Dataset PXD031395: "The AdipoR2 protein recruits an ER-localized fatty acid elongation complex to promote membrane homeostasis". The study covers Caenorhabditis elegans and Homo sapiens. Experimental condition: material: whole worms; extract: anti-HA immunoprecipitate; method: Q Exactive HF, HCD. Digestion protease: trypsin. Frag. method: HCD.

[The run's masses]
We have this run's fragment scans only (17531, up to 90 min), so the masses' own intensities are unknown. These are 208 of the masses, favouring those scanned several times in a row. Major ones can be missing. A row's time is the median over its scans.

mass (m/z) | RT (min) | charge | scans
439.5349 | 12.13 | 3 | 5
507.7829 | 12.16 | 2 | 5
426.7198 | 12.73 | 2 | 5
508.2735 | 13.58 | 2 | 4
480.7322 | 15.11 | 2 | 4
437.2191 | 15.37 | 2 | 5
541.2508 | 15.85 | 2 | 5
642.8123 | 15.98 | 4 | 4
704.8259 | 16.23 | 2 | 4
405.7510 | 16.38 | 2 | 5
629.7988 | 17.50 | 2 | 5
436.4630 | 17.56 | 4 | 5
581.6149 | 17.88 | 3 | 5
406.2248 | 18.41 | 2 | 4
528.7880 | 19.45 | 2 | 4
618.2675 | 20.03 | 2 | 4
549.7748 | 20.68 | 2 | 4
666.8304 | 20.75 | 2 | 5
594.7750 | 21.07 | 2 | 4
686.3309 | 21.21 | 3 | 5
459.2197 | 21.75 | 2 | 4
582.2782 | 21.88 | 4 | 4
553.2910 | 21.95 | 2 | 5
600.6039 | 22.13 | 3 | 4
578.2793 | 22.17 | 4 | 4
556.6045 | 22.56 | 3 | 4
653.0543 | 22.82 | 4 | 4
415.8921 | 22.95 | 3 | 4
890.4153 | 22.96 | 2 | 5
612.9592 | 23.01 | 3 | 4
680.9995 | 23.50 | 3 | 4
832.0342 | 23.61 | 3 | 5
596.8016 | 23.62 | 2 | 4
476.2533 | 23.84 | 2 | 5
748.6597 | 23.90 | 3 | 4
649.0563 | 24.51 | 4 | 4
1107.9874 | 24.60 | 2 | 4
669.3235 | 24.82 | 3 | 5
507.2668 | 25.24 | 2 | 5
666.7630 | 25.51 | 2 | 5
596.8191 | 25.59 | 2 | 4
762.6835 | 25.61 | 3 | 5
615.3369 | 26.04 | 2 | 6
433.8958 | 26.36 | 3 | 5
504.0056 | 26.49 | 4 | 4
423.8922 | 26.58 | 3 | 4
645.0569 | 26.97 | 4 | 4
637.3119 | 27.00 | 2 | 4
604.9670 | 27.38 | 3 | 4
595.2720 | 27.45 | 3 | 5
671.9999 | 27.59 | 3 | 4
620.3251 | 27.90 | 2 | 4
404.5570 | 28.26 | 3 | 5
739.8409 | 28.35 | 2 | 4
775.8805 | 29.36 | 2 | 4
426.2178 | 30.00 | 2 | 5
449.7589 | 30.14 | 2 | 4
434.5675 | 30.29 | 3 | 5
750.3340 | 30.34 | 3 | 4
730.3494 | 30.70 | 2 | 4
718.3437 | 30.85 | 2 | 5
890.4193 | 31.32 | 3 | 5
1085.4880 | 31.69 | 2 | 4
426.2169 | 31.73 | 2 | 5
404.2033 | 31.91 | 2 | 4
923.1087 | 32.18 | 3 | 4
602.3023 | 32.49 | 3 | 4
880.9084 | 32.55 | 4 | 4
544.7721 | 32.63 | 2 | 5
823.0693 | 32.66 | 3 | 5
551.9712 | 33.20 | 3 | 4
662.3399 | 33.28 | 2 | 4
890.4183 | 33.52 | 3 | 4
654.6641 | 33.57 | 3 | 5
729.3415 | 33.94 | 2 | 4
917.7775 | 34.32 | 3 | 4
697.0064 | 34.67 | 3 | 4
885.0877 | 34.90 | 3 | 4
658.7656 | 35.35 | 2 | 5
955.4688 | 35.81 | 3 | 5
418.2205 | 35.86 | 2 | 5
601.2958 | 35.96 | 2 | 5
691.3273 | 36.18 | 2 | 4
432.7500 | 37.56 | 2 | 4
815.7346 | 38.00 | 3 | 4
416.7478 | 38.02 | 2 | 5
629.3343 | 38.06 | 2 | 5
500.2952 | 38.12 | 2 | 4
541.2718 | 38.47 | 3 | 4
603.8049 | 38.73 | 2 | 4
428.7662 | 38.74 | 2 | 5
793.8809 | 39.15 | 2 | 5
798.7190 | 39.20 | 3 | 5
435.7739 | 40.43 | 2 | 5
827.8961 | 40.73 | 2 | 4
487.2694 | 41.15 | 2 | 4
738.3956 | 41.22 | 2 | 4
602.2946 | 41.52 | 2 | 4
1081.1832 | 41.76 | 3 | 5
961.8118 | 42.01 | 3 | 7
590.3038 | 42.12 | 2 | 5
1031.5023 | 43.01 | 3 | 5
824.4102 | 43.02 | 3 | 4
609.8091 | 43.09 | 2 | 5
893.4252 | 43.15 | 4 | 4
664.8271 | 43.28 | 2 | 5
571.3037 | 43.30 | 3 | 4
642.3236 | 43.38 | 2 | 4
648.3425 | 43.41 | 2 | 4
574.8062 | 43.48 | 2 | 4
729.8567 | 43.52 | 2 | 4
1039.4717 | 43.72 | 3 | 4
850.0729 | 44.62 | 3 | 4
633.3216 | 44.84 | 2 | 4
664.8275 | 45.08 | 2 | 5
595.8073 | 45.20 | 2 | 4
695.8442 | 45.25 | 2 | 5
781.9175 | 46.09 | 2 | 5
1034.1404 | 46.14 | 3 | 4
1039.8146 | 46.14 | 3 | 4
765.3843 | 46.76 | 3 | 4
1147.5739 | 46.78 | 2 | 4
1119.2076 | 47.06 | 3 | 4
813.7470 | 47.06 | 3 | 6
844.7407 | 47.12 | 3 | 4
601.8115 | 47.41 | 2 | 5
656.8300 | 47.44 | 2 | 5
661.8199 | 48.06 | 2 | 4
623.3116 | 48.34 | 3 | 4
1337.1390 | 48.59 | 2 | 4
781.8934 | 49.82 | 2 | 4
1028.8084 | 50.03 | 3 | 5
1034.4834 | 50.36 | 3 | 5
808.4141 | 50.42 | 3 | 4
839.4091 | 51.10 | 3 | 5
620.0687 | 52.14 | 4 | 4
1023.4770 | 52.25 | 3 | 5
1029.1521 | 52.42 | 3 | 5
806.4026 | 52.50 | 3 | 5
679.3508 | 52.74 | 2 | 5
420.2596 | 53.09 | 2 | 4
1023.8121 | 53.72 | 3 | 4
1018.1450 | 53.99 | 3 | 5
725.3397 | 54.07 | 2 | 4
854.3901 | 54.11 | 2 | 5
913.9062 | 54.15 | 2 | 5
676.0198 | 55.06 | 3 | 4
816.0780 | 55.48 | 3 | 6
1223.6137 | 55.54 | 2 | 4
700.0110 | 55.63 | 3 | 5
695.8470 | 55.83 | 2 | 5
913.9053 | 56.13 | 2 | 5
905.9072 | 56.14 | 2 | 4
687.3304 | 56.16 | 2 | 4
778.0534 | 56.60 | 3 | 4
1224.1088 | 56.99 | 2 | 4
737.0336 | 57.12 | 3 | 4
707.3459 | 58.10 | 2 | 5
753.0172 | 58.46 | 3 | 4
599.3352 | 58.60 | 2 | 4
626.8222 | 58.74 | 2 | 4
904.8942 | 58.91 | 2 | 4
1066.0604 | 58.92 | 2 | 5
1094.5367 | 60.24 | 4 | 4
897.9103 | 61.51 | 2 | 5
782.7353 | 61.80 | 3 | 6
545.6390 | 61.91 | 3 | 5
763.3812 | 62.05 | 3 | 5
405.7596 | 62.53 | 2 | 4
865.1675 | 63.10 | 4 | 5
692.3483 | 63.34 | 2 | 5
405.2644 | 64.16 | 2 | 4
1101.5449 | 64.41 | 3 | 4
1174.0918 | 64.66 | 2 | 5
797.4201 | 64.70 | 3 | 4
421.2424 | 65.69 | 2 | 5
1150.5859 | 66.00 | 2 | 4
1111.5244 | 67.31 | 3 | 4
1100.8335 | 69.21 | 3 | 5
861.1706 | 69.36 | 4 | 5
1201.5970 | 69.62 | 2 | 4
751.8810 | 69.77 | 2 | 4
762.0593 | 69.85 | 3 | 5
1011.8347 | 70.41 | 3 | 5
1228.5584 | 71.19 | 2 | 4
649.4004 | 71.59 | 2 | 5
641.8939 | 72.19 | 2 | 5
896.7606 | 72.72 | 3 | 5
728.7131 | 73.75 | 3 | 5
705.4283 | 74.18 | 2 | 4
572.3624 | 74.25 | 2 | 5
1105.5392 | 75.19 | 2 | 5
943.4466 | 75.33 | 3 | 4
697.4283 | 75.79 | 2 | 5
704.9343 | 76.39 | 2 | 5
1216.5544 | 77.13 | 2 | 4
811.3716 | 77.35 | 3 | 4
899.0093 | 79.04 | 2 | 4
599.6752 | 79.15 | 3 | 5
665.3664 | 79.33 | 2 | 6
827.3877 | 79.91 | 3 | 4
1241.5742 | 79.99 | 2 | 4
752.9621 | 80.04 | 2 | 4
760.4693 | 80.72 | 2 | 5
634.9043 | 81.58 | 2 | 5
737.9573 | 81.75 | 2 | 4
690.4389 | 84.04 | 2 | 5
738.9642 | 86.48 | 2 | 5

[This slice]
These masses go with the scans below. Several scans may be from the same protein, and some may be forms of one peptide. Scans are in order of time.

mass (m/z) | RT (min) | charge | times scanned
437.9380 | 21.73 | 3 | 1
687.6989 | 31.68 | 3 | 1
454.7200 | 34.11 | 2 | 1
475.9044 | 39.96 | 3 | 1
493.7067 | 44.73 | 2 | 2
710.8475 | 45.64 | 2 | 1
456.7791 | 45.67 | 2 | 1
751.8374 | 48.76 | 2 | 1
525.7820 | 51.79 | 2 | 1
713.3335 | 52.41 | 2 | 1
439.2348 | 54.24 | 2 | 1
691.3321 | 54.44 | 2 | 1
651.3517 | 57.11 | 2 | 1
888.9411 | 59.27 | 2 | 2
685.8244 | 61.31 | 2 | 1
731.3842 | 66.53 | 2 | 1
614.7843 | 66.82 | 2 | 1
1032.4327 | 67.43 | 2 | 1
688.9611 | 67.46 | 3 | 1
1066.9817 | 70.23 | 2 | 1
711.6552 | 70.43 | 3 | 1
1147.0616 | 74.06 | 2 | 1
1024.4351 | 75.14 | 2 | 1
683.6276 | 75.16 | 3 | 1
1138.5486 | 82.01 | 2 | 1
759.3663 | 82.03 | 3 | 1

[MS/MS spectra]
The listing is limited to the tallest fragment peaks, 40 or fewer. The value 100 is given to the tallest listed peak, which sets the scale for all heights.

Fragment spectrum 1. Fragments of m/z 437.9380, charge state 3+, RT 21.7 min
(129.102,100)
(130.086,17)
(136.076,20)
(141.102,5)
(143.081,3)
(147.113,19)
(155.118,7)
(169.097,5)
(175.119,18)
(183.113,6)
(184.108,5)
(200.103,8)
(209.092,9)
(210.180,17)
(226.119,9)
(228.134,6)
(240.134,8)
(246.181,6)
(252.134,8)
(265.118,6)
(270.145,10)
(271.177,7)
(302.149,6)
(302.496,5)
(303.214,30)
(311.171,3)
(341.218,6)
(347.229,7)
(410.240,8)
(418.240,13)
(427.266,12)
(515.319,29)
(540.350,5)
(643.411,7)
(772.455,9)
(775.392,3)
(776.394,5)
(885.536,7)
ID: KAAGVLEKPATVK
Confidence: secure
What each peak is:
- y1-H2O, 129.102
- y1-NH3, 130.086
- y1, 147.113
- b2-NH3, 183.113
- int AAG, 200.103
- int AGV, 228.134
- y2, 246.181
- int PAT-H2O, 252.134
- int PAT, 270.145
- b3, 271.177
- b4-NH3, 311.171
- int AGVL, 341.218
- y3, 347.229
- b5-NH3, 410.240
- b5, 427.266
- y5, 515.319
- b6, 540.350
- y6, 643.411
- y7, 772.455
- y8, 885.536

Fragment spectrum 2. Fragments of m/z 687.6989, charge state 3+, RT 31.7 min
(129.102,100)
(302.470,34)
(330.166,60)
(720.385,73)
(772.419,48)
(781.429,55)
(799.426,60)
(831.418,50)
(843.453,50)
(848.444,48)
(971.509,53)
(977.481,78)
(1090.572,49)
ID: KSEITVNAQLEQSTEQKK
Confidence: probable
What each peak is:
- y1-H2O, 129.102
- int SEI, 330.166
- y6, 720.385
- b7, 772.419
- y7-NH3, 831.418
- b8, 843.453
- y7, 848.444
- b9, 971.509
- y8, 977.481
- y9, 1090.572

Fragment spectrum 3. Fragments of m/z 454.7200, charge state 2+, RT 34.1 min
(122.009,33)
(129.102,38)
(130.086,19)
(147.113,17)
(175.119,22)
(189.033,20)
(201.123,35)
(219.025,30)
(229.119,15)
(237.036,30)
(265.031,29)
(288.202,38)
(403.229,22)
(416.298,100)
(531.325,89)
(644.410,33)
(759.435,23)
ID: C[+45.9877]DIDIRK
Confidence: secure
What each peak is:
- a1, 122.009
- y1-H2O, 129.102
- y1-NH3, 130.086
- y1, 147.113
- int DI-CO, 201.123
- int DI, 229.119
- a2, 237.036
- b2, 265.031
- y3, 416.298
- y4, 531.325
- y5, 644.410
- y6, 759.435

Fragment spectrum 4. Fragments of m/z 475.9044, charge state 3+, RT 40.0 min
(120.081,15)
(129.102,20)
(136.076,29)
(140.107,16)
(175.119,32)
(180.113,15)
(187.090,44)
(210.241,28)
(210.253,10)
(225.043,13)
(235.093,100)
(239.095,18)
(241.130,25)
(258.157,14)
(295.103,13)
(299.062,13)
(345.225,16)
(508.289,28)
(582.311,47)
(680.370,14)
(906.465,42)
ID: C[+45.9877]ITRPETAYGLR
Confidence: secure
What each peak is:
- Y immonium, 136.076
- y1, 175.119
- a2, 235.093
- int TR, 258.157
- y3, 345.225
- y4, 508.289
- y10++, 582.311
- y6, 680.370
- y8, 906.465

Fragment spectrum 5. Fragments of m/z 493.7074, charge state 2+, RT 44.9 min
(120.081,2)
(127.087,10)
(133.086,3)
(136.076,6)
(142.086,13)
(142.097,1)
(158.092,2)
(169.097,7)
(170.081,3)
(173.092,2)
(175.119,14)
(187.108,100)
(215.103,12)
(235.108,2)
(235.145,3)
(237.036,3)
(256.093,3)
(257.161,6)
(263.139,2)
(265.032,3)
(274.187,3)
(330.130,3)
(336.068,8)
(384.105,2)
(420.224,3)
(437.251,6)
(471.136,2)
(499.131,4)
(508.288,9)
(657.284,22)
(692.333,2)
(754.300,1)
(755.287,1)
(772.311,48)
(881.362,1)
ID: DVDC[+45.9877]AYVR
Confidence: secure
What each peak is:
- Y immonium, 136.076
- y1-NH3, 158.092
- y1, 175.119
- a2, 187.108
- b2, 215.103
- int AY, 235.108
- int YV-CO, 235.145
- int DC[+45.9877]-CO, 237.036
- y2-NH3, 257.161
- int YV, 263.139
- int DC[+45.9877], 265.032
- y2, 274.187
- b3, 330.130
- int DC[+45.9877]A, 336.068
- int C[+45.9877]AY, 384.105
- y3-NH3, 420.224
- y3, 437.251
- int DC[+45.9877]AY, 499.131
- y4, 508.288
- y5, 657.284
- y6-H2O, 754.300
- y6-NH3, 755.287
- y6, 772.311

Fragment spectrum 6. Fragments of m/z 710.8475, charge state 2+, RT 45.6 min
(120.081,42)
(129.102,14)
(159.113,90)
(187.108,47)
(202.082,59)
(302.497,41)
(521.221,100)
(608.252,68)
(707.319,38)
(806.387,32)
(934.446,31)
ID: SVSNVQVVSPC[+45.9877]QK
Confidence: secure
What each peak is:
- y1-H2O, 129.102
- a2, 159.113
- b2, 187.108
- int SN, 202.082
- y4, 521.221
- y5, 608.252
- y6, 707.319
- y7, 806.387
- y8, 934.446

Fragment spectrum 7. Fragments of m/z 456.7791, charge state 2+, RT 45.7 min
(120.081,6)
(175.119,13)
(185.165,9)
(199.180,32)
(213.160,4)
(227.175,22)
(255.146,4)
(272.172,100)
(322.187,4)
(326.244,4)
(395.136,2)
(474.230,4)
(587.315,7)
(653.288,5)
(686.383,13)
ID: LLVISDPR
Confidence: secure
What each peak is:
- y1, 175.119
- int LV-CO, 185.165
- a2, 199.180
- int LV, 213.160
- b2, 227.175
- y2-NH3, 255.146
- y2, 272.172
- b3, 326.244
- y4, 474.230
- y5, 587.315
- y6, 686.383

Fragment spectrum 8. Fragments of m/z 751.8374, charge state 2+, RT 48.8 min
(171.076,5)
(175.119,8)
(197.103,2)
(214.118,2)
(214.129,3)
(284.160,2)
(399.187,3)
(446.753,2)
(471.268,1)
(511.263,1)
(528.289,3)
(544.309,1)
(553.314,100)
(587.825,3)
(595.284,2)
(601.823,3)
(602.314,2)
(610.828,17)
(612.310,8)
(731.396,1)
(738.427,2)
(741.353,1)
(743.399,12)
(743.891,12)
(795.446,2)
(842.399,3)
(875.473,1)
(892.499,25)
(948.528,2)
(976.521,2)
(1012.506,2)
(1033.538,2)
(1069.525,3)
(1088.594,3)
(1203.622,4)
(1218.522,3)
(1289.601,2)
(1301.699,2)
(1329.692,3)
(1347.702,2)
ID: GGVAC[+45.9877]GGLTYSSTAGR
Confidence: probable
What each peak is:
- y1, 175.119
- b3, 214.118
- y2-H2O, 214.129
- y7, 741.353
- y8, 842.399
- y10, 1012.506
- y11, 1069.525
- y12, 1218.522

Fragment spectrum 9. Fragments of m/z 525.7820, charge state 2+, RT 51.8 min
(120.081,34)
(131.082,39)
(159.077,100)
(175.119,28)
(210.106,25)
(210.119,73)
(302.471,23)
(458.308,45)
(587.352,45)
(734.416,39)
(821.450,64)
ID: TGASFEALVR
Confidence: secure
What each peak is:
- F immonium, 120.081
- a2, 131.082
- b2, 159.077
- y1, 175.119
- y4, 458.308
- y5, 587.352
- y6, 734.416
- y7, 821.450

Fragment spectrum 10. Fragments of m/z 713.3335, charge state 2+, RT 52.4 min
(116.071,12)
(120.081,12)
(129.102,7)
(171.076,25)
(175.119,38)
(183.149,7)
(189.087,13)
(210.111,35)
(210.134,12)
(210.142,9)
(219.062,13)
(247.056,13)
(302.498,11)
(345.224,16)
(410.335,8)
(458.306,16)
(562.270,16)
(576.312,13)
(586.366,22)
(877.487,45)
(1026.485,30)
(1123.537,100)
ID: STNPC[+45.9877]YQQLAVR
Confidence: secure
What each peak is:
- b2-H2O, 171.076
- y1, 175.119
- b2, 189.087
- int PC[+45.9877]-CO, 219.062
- int PC[+45.9877], 247.056
- y3, 345.224
- y4, 458.306
- y9++, 562.270
- y5, 586.366
- y7, 877.487
- y8, 1026.485
- y9, 1123.537

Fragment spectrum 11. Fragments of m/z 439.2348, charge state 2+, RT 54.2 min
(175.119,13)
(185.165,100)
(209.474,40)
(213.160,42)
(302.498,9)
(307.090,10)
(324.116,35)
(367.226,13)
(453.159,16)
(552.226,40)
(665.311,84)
ID: LVIVEC[+45.9877]R
Confidence: secure
What each peak is:
- y1, 175.119
- a2, 185.165
- b2, 213.160
- y2-NH3, 307.090
- y2, 324.116
- y3, 453.159
- y4, 552.226
- y5, 665.311

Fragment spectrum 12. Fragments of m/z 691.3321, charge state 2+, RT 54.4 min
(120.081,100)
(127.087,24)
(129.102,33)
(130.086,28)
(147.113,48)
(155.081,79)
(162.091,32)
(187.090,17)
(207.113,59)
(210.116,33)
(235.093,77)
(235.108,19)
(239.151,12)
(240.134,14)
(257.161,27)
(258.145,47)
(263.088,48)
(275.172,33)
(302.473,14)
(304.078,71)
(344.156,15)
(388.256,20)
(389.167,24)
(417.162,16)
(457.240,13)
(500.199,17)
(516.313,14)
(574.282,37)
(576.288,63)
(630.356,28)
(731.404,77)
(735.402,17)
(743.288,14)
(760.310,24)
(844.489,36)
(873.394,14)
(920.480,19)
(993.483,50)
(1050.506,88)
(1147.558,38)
ID: FSPGC[+45.9877]LTNQIQK
Confidence: secure
What each peak is:
- F immonium, 120.081
- int PG-CO, 127.087
- y1-H2O, 129.102
- y1-NH3, 130.086
- y1, 147.113
- int PG, 155.081
- a2, 207.113
- int C[+45.9877]L-CO, 235.093
- b2, 235.108
- y2-H2O, 257.161
- y2-NH3, 258.145
- int C[+45.9877]L, 263.088
- y2, 275.172
- int PGC[+45.9877], 304.078
- int TNQ, 344.156
- y3, 388.256
- int PGC[+45.9877]L, 417.162
- int LTNQ, 457.240
- y4, 516.313
- y10++, 574.282
- y5, 630.356
- y6, 731.404
- y7, 844.489
- y8, 993.483
- y9, 1050.506
- y10, 1147.558

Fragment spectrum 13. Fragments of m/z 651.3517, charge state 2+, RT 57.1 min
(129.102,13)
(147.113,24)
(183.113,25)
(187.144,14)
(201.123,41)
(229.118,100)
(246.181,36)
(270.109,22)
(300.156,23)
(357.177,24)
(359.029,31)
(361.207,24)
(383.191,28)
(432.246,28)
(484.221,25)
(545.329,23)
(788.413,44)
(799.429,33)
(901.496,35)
ID: LDATLNELADVK
Confidence: secure
What each peak is:
- y1-H2O, 129.102
- y1, 147.113
- a2, 201.123
- b2, 229.118
- y2, 246.181
- b3, 300.156
- int LNE, 357.177
- y3, 361.207
- b4-H2O, 383.191
- y4, 432.246
- y5, 545.329
- y7, 788.413
- y8, 901.496

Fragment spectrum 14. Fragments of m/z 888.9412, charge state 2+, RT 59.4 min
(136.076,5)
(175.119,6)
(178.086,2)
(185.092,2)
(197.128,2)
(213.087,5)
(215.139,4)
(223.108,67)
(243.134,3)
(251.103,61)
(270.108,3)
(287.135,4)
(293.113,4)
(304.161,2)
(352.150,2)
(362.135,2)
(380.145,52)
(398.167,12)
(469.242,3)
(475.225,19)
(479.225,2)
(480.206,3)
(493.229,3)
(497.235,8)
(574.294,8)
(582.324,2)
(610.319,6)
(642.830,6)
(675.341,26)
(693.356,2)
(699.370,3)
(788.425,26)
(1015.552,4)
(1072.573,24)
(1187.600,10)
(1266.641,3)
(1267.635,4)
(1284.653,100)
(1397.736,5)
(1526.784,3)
ID: SYELPDGQVITVGNER
Confidence: secure
What each peak is:
- Y immonium, 136.076
- y1, 175.119
- int PD-CO, 185.092
- int IT-H2O, 197.128
- int PD, 213.087
- int IT, 215.139
- a2, 223.108
- int EL, 243.134
- b2, 251.103
- int PDG, 270.108
- y2-NH3, 287.135
- int YE, 293.113
- y2, 304.161
- a3, 352.150
- b3-H2O, 362.135
- b3, 380.145
- int PDGQ, 398.167
- y4, 475.225
- b4, 493.229
- int PDGQV, 497.235
- y5, 574.294
- int PDGQVI, 610.319
- y12++, 642.830
- y6, 675.341
- y13++, 699.370
- y7, 788.425
- y9, 1015.552
- y10, 1072.573
- y11, 1187.600
- y12-H2O, 1266.641
- y12-NH3, 1267.635
- y12, 1284.653
- y13, 1397.736
- y14, 1526.784

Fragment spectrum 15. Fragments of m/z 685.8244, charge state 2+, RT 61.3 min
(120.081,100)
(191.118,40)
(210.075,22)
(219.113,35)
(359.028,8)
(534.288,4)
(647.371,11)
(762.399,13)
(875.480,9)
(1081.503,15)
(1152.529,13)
ID: FAAGC[+45.9877]LDINSSVK
Confidence: secure
What each peak is:
- F immonium, 120.081
- a2, 191.118
- b2, 219.113
- y5, 534.288
- y6, 647.371
- y7, 762.399
- y8, 875.480
- y10, 1081.503
- y11, 1152.529

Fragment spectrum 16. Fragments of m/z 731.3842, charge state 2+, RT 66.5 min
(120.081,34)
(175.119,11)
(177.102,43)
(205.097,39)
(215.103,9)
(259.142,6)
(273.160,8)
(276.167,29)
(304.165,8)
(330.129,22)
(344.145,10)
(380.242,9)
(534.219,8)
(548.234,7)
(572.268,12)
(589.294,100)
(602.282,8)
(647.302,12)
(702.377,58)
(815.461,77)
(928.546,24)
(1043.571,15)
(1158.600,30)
ID: GFVDDIIIPSETR
Confidence: secure
What each peak is:
- F immonium, 120.081
- y1, 175.119
- a2, 177.102
- b2, 205.097
- int VD, 215.103
- y2-NH3, 259.142
- y2, 276.167
- b3, 304.165
- int VDD, 330.129
- int DDI, 344.145
- b5, 534.219
- y5-NH3, 572.268
- y5, 589.294
- b6, 647.302
- y6, 702.377
- y7, 815.461
- y8, 928.546
- y9, 1043.571
- y10, 1158.600

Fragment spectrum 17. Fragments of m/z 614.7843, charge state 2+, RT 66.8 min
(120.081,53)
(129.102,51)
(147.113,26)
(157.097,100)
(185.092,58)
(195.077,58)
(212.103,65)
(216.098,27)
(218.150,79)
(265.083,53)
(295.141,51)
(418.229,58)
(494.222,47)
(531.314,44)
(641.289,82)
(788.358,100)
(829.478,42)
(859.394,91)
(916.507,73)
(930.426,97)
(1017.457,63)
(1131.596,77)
ID: NPSAAFFC[+45.9877]VAR
Confidence: secure
What each peak is:
- F immonium, 120.081
- int PS-CO, 157.097
- int PS, 185.092
- b2-NH3, 195.077
- b2, 212.103
- int FF, 295.141
- y4, 494.222
- y5, 641.289
- y6, 788.358
- y7, 859.394
- y8, 930.426
- y9, 1017.457

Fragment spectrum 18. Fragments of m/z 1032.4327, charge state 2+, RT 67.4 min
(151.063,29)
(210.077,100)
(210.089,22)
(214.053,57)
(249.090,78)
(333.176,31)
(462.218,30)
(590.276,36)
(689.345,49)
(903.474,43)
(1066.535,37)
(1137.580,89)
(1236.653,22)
ID: TM[+15.9949]EGDC[+45.9877]EVAYTIVQEGEK
Confidence: secure
What each peak is:
- b2, 249.090
- y3, 333.176
- y4, 462.218
- y5, 590.276
- y6, 689.345
- y8, 903.474
- y9, 1066.535
- y10, 1137.580
- y11, 1236.653

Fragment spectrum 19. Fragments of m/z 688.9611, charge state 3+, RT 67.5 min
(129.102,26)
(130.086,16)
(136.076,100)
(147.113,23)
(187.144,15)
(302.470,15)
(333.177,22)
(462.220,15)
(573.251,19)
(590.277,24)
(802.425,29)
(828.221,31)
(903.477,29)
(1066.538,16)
ID: TM[+15.9949]EGDC[+45.9877]EVAYTIVQEGEK isolated at M+1
Confidence: probable
What each peak is:
- y1-H2O, 129.102
- y1-NH3, 130.086
- Y immonium, 136.076
- y1, 147.113
- y3, 333.177
- y4, 462.220
- y5-NH3, 573.251
- y5, 590.277
- y7, 802.425
- b7, 828.221
- y8, 903.477
- y9, 1066.538

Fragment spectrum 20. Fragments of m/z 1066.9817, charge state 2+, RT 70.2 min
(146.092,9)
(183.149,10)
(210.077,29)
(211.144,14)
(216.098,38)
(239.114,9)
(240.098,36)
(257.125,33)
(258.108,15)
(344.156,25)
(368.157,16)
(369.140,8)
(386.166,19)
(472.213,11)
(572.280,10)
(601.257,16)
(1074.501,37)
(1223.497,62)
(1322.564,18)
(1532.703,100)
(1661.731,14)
ID: SQQQEPLVC[+45.9877]PNYQSYFR
Confidence: secure
What each peak is:
- int PL-CO, 183.149
- int PL, 211.144
- b2, 216.098
- int QE-H2O, 240.098
- int QQ, 257.125
- int QE, 258.108
- b3, 344.156
- int QQE-H2O, 368.157
- int QQE, 386.166
- b4, 472.213
- y4, 572.280
- b5, 601.257
- y8, 1074.501
- y9, 1223.497
- y10, 1322.564
- y12, 1532.703
- y13, 1661.731

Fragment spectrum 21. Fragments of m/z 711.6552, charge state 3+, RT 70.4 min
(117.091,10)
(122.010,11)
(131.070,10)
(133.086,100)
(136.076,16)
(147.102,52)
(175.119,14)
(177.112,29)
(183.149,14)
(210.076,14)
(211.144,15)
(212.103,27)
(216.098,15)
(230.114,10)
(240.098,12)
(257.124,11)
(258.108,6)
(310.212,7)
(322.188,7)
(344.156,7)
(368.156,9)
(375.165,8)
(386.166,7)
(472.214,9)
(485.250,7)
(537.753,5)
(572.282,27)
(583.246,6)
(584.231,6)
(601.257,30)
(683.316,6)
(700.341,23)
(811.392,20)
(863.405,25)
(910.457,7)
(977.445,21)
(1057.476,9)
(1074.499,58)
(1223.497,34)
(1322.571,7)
The same neutral mass as scan 20, at another charge and at about the same time. The peaks in common include that scan's b2, b3, b4, b5, y4, y8, y9 and y10.
ID: SQQQEPLVC[+45.9877]PNYQSYFR
Confidence: secure
What each peak is:
- Y immonium, 136.076
- y1, 175.119
- int PL-CO, 183.149
- int PL, 211.144
- int PN, 212.103
- b2, 216.098
- int QE-CO, 230.114
- int QE-H2O, 240.098
- int QQ, 257.124
- int QE, 258.108
- int PLV, 310.212
- y2, 322.188
- b3, 344.156
- int QQE-H2O, 368.156
- int PNY, 375.165
- int QQE, 386.166
- b4, 472.214
- y3, 485.250
- y8++, 537.753
- y4, 572.282
- b5-H2O, 583.246
- b5-NH3, 584.231
- b5, 601.257
- y5-NH3, 683.316
- y5, 700.341
- b7, 811.392
- y6, 863.405
- b8, 910.457
- y7, 977.445
- y8-NH3, 1057.476
- y8, 1074.499
- y9, 1223.497
- y10, 1322.571

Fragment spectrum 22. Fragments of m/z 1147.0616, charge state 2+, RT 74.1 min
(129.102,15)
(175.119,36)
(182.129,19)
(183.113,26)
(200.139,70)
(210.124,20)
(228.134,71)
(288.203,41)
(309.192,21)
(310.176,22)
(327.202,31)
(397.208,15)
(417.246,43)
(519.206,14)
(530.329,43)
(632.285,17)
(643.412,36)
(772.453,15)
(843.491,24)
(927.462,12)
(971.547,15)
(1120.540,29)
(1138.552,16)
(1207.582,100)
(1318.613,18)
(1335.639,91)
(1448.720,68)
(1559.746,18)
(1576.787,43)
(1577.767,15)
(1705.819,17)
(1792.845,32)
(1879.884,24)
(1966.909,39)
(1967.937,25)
ID: QVVSSSEQLQSC[+45.9877]QAEIIELR
Confidence: secure
What each peak is:
- y1, 175.119
- a2, 200.139
- b2-H2O, 210.124
- b2, 228.134
- y2, 288.203
- b3-H2O, 309.192
- b3-NH3, 310.176
- b3, 327.202
- b4-NH3, 397.208
- y3, 417.246
- y4, 530.329
- y5, 643.412
- y6, 772.453
- y7, 843.491
- y8, 971.547
- y9, 1120.540
- precursor-NH3++, 1138.552
- y10, 1207.582
- y11-NH3, 1318.613
- y11, 1335.639
- y12, 1448.720
- y13-NH3, 1559.746
- y13, 1576.787
- y14, 1705.819
- y15, 1792.845
- y16, 1879.884
- y17, 1966.909

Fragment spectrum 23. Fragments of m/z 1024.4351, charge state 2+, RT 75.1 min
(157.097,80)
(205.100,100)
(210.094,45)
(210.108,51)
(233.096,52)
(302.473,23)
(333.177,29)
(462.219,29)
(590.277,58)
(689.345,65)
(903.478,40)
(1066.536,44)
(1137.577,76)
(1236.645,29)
Relative to scan 18, this peptide measures about 16.00 Da lighter. Shared peaks include scan 18's y3, y4, y5, y6, y8, y9, y10 and y11. Shifted by that mass: that scan's b2 to 233.096.
ID: TMEGDC[+45.9877]EVAYTIVQEGEK
Confidence: secure
What each peak is:
- a2, 205.100
- b2, 233.096
- y3, 333.177
- y4, 462.219
- y5, 590.277
- y6, 689.345
- y8, 903.478
- y9, 1066.536
- y10, 1137.577
- y11, 1236.645

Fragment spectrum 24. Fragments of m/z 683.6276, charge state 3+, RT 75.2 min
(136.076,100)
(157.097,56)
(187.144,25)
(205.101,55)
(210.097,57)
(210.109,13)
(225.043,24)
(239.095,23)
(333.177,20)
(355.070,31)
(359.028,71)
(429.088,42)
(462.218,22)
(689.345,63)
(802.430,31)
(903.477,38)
ID: TMEGDC[+45.9877]EVAYTIVQEGEK isolated at M+1
Confidence: probable
What each peak is:
- Y immonium, 136.076
- a2, 205.101
- y3, 333.177
- y4, 462.218
- y6, 689.345
- y7, 802.430
- y8, 903.477

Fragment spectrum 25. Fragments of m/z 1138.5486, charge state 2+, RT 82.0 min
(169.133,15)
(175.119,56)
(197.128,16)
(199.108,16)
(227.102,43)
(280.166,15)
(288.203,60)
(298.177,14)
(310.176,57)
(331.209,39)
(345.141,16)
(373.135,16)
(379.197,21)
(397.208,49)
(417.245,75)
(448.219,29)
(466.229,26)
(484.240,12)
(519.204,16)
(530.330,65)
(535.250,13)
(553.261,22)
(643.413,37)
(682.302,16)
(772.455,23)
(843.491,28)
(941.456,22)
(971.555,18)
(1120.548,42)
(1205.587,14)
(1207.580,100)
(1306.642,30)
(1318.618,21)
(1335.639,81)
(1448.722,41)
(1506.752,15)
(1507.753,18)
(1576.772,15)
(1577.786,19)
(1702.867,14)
Against scan 22, the neutral mass is about 17.03 Da lighter. The peaks in common include scan 22's y6, y7, y8, y9, y10, y11, y12 and y13. Moved by the same mass: that scan's b3 to 310.176.
ID: [-17.0265]-QVVSSSEQLQSC[+45.9877]QAEIIELR
Confidence: secure
What each peak is:
- y1, 175.119
- y2, 288.203
- b3, 310.176
- int SEQ, 345.141
- b4-H2O, 379.197
- b4, 397.208
- y3, 417.245
- b5-H2O, 466.229
- b5, 484.240
- y4, 530.330
- b6-H2O, 553.261
- y5, 643.413
- b7-H2O, 682.302
- y6, 772.455
- y7, 843.491
- b9, 941.456
- y8, 971.555
- y9, 1120.548
- y10, 1207.580
- y11-NH3, 1318.618
- y11, 1335.639
- y12, 1448.722
- y13, 1576.772
- y13 isotope, 1577.786

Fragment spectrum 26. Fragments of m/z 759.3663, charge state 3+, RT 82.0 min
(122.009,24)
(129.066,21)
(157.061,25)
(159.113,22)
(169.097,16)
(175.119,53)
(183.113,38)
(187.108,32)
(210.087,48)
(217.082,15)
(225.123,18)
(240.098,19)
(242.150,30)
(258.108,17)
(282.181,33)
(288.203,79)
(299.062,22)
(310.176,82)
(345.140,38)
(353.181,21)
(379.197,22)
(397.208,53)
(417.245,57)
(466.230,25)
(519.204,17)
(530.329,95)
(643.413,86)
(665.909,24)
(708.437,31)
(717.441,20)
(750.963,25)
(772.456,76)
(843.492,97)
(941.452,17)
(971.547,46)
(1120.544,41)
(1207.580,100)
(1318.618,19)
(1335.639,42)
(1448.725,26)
Same neutral mass as scan 25, at another charge and at about the same time. Shared peaks include that scan's y5, y6, y7, y8, y9, y10, y11 and y12.
ID: [-17.0265]-QVVSSSEQLQSC[+45.9877]QAEIIELR
Confidence: secure
What each peak is:
- int VS-CO, 159.113
- int VS-H2O, 169.097
- y1, 175.119
- a2, 183.113
- int VS, 187.108
- int SE, 217.082
- int EQ-H2O, 240.098
- int QL, 242.150
- int EQ, 258.108
- a3, 282.181
- y2, 288.203
- b3, 310.176
- int SEQ, 345.140
- b4-H2O, 379.197
- b4, 397.208
- y3, 417.245
- b5-H2O, 466.230
- y4, 530.329
- y5, 643.413
- y6, 772.456
- y7, 843.492
- b9, 941.452
- y8, 971.547
- y9, 1120.544
- y10, 1207.580
- y11-NH3, 1318.618
- y11, 1335.639
- y12, 1448.725

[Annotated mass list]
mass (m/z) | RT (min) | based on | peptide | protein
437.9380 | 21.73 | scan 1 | KAAGVLEKPATVK | rps-15
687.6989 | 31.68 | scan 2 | KSEITVNAQLEQSTEQKK | vit-5
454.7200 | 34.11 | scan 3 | C[+45.9877]DIDIRK | act-1 (or a close relative)
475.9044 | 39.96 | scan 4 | C[+45.9877]ITRPETAYGLR | vit-5 (or a close relative)
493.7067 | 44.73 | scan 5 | DVDC[+45.9877]AYVR | -
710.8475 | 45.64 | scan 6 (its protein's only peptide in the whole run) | SVSNVQVVSPC[+45.9877]QK | pmt-2 (rests on one peptide)
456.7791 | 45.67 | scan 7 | LLVISDPR | rps-0
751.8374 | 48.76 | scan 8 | GGVAC[+45.9877]GGLTYSSTAGR | -
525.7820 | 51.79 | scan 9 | TGASFEALVR | eat-6
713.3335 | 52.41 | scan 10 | STNPC[+45.9877]YQQLAVR | vit-5 (or a close relative)
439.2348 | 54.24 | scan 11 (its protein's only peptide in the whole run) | LVIVEC[+45.9877]R | nkb-3 (or a close relative) (rests on one peptide)
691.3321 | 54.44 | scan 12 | FSPGC[+45.9877]LTNQIQK | rps-0
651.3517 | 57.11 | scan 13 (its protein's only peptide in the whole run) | LDATLNELADVK | pdi-1 (rests on one peptide)
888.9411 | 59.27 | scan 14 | SYELPDGQVITVGNER | act-1 (or a close relative)
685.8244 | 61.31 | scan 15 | FAAGC[+45.9877]LDINSSVK | pccb-1
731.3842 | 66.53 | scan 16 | GFVDDIIIPSETR | pccb-1
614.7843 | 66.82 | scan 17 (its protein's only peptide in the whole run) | NPSAAFFC[+45.9877]VAR | GGCT (rests on one peptide)
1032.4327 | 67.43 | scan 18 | TM[+15.9949]EGDC[+45.9877]EVAYTIVQEGEK | vit-5 (or a close relative)
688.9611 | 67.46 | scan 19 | TM[+15.9949]EGDC[+45.9877]EVAYTIVQEGEK isolated at M+1 | vit-5 (or a close relative)
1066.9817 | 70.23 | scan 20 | SQQQEPLVC[+45.9877]PNYQSYFR | -
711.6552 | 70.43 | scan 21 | SQQQEPLVC[+45.9877]PNYQSYFR | -
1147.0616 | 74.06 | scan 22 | QVVSSSEQLQSC[+45.9877]QAEIIELR | -
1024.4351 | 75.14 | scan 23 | TMEGDC[+45.9877]EVAYTIVQEGEK | vit-5 (or a close relative)
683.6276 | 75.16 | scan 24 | TMEGDC[+45.9877]EVAYTIVQEGEK isolated at M+1 | vit-5 (or a close relative)
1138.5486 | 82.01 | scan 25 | [-17.0265]-QVVSSSEQLQSC[+45.9877]QAEIIELR | -
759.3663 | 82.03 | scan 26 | [-17.0265]-QVVSSSEQLQSC[+45.9877]QAEIIELR | -

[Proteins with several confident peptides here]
- Scans 2, 4, 10, 18, 19, 23 and 24: 4 peptides of Vitellogenin-5 (vit-5, P06125, Caenorhabditis elegans). These scans cover residues 177-194, 206-217, 622-633 and 1164-1181 of its 1603 residues. 3 of the peptides could also come from a close relative.
- Scans 3 and 14: 2 peptides of Actin-1 (act-1, P0DM41, Caenorhabditis elegans). These scans cover residues 240-255 and 286-292 of its 376 residues. Each could also come from a close relative.
- Scans 7 and 12: 2 peptides of Small ribosomal subunit protein uS2 (rps-0, P46769, Caenorhabditis elegans). These scans cover residues 103-114 and 121-128 of its 276 residues.
- Scans 15 and 16: 2 peptides of Propionyl-CoA carboxylase beta chain, mitochondrial (pccb-1, Q20676, Caenorhabditis elegans). These scans cover residues 357-369 and 497-509 of its 536 residues.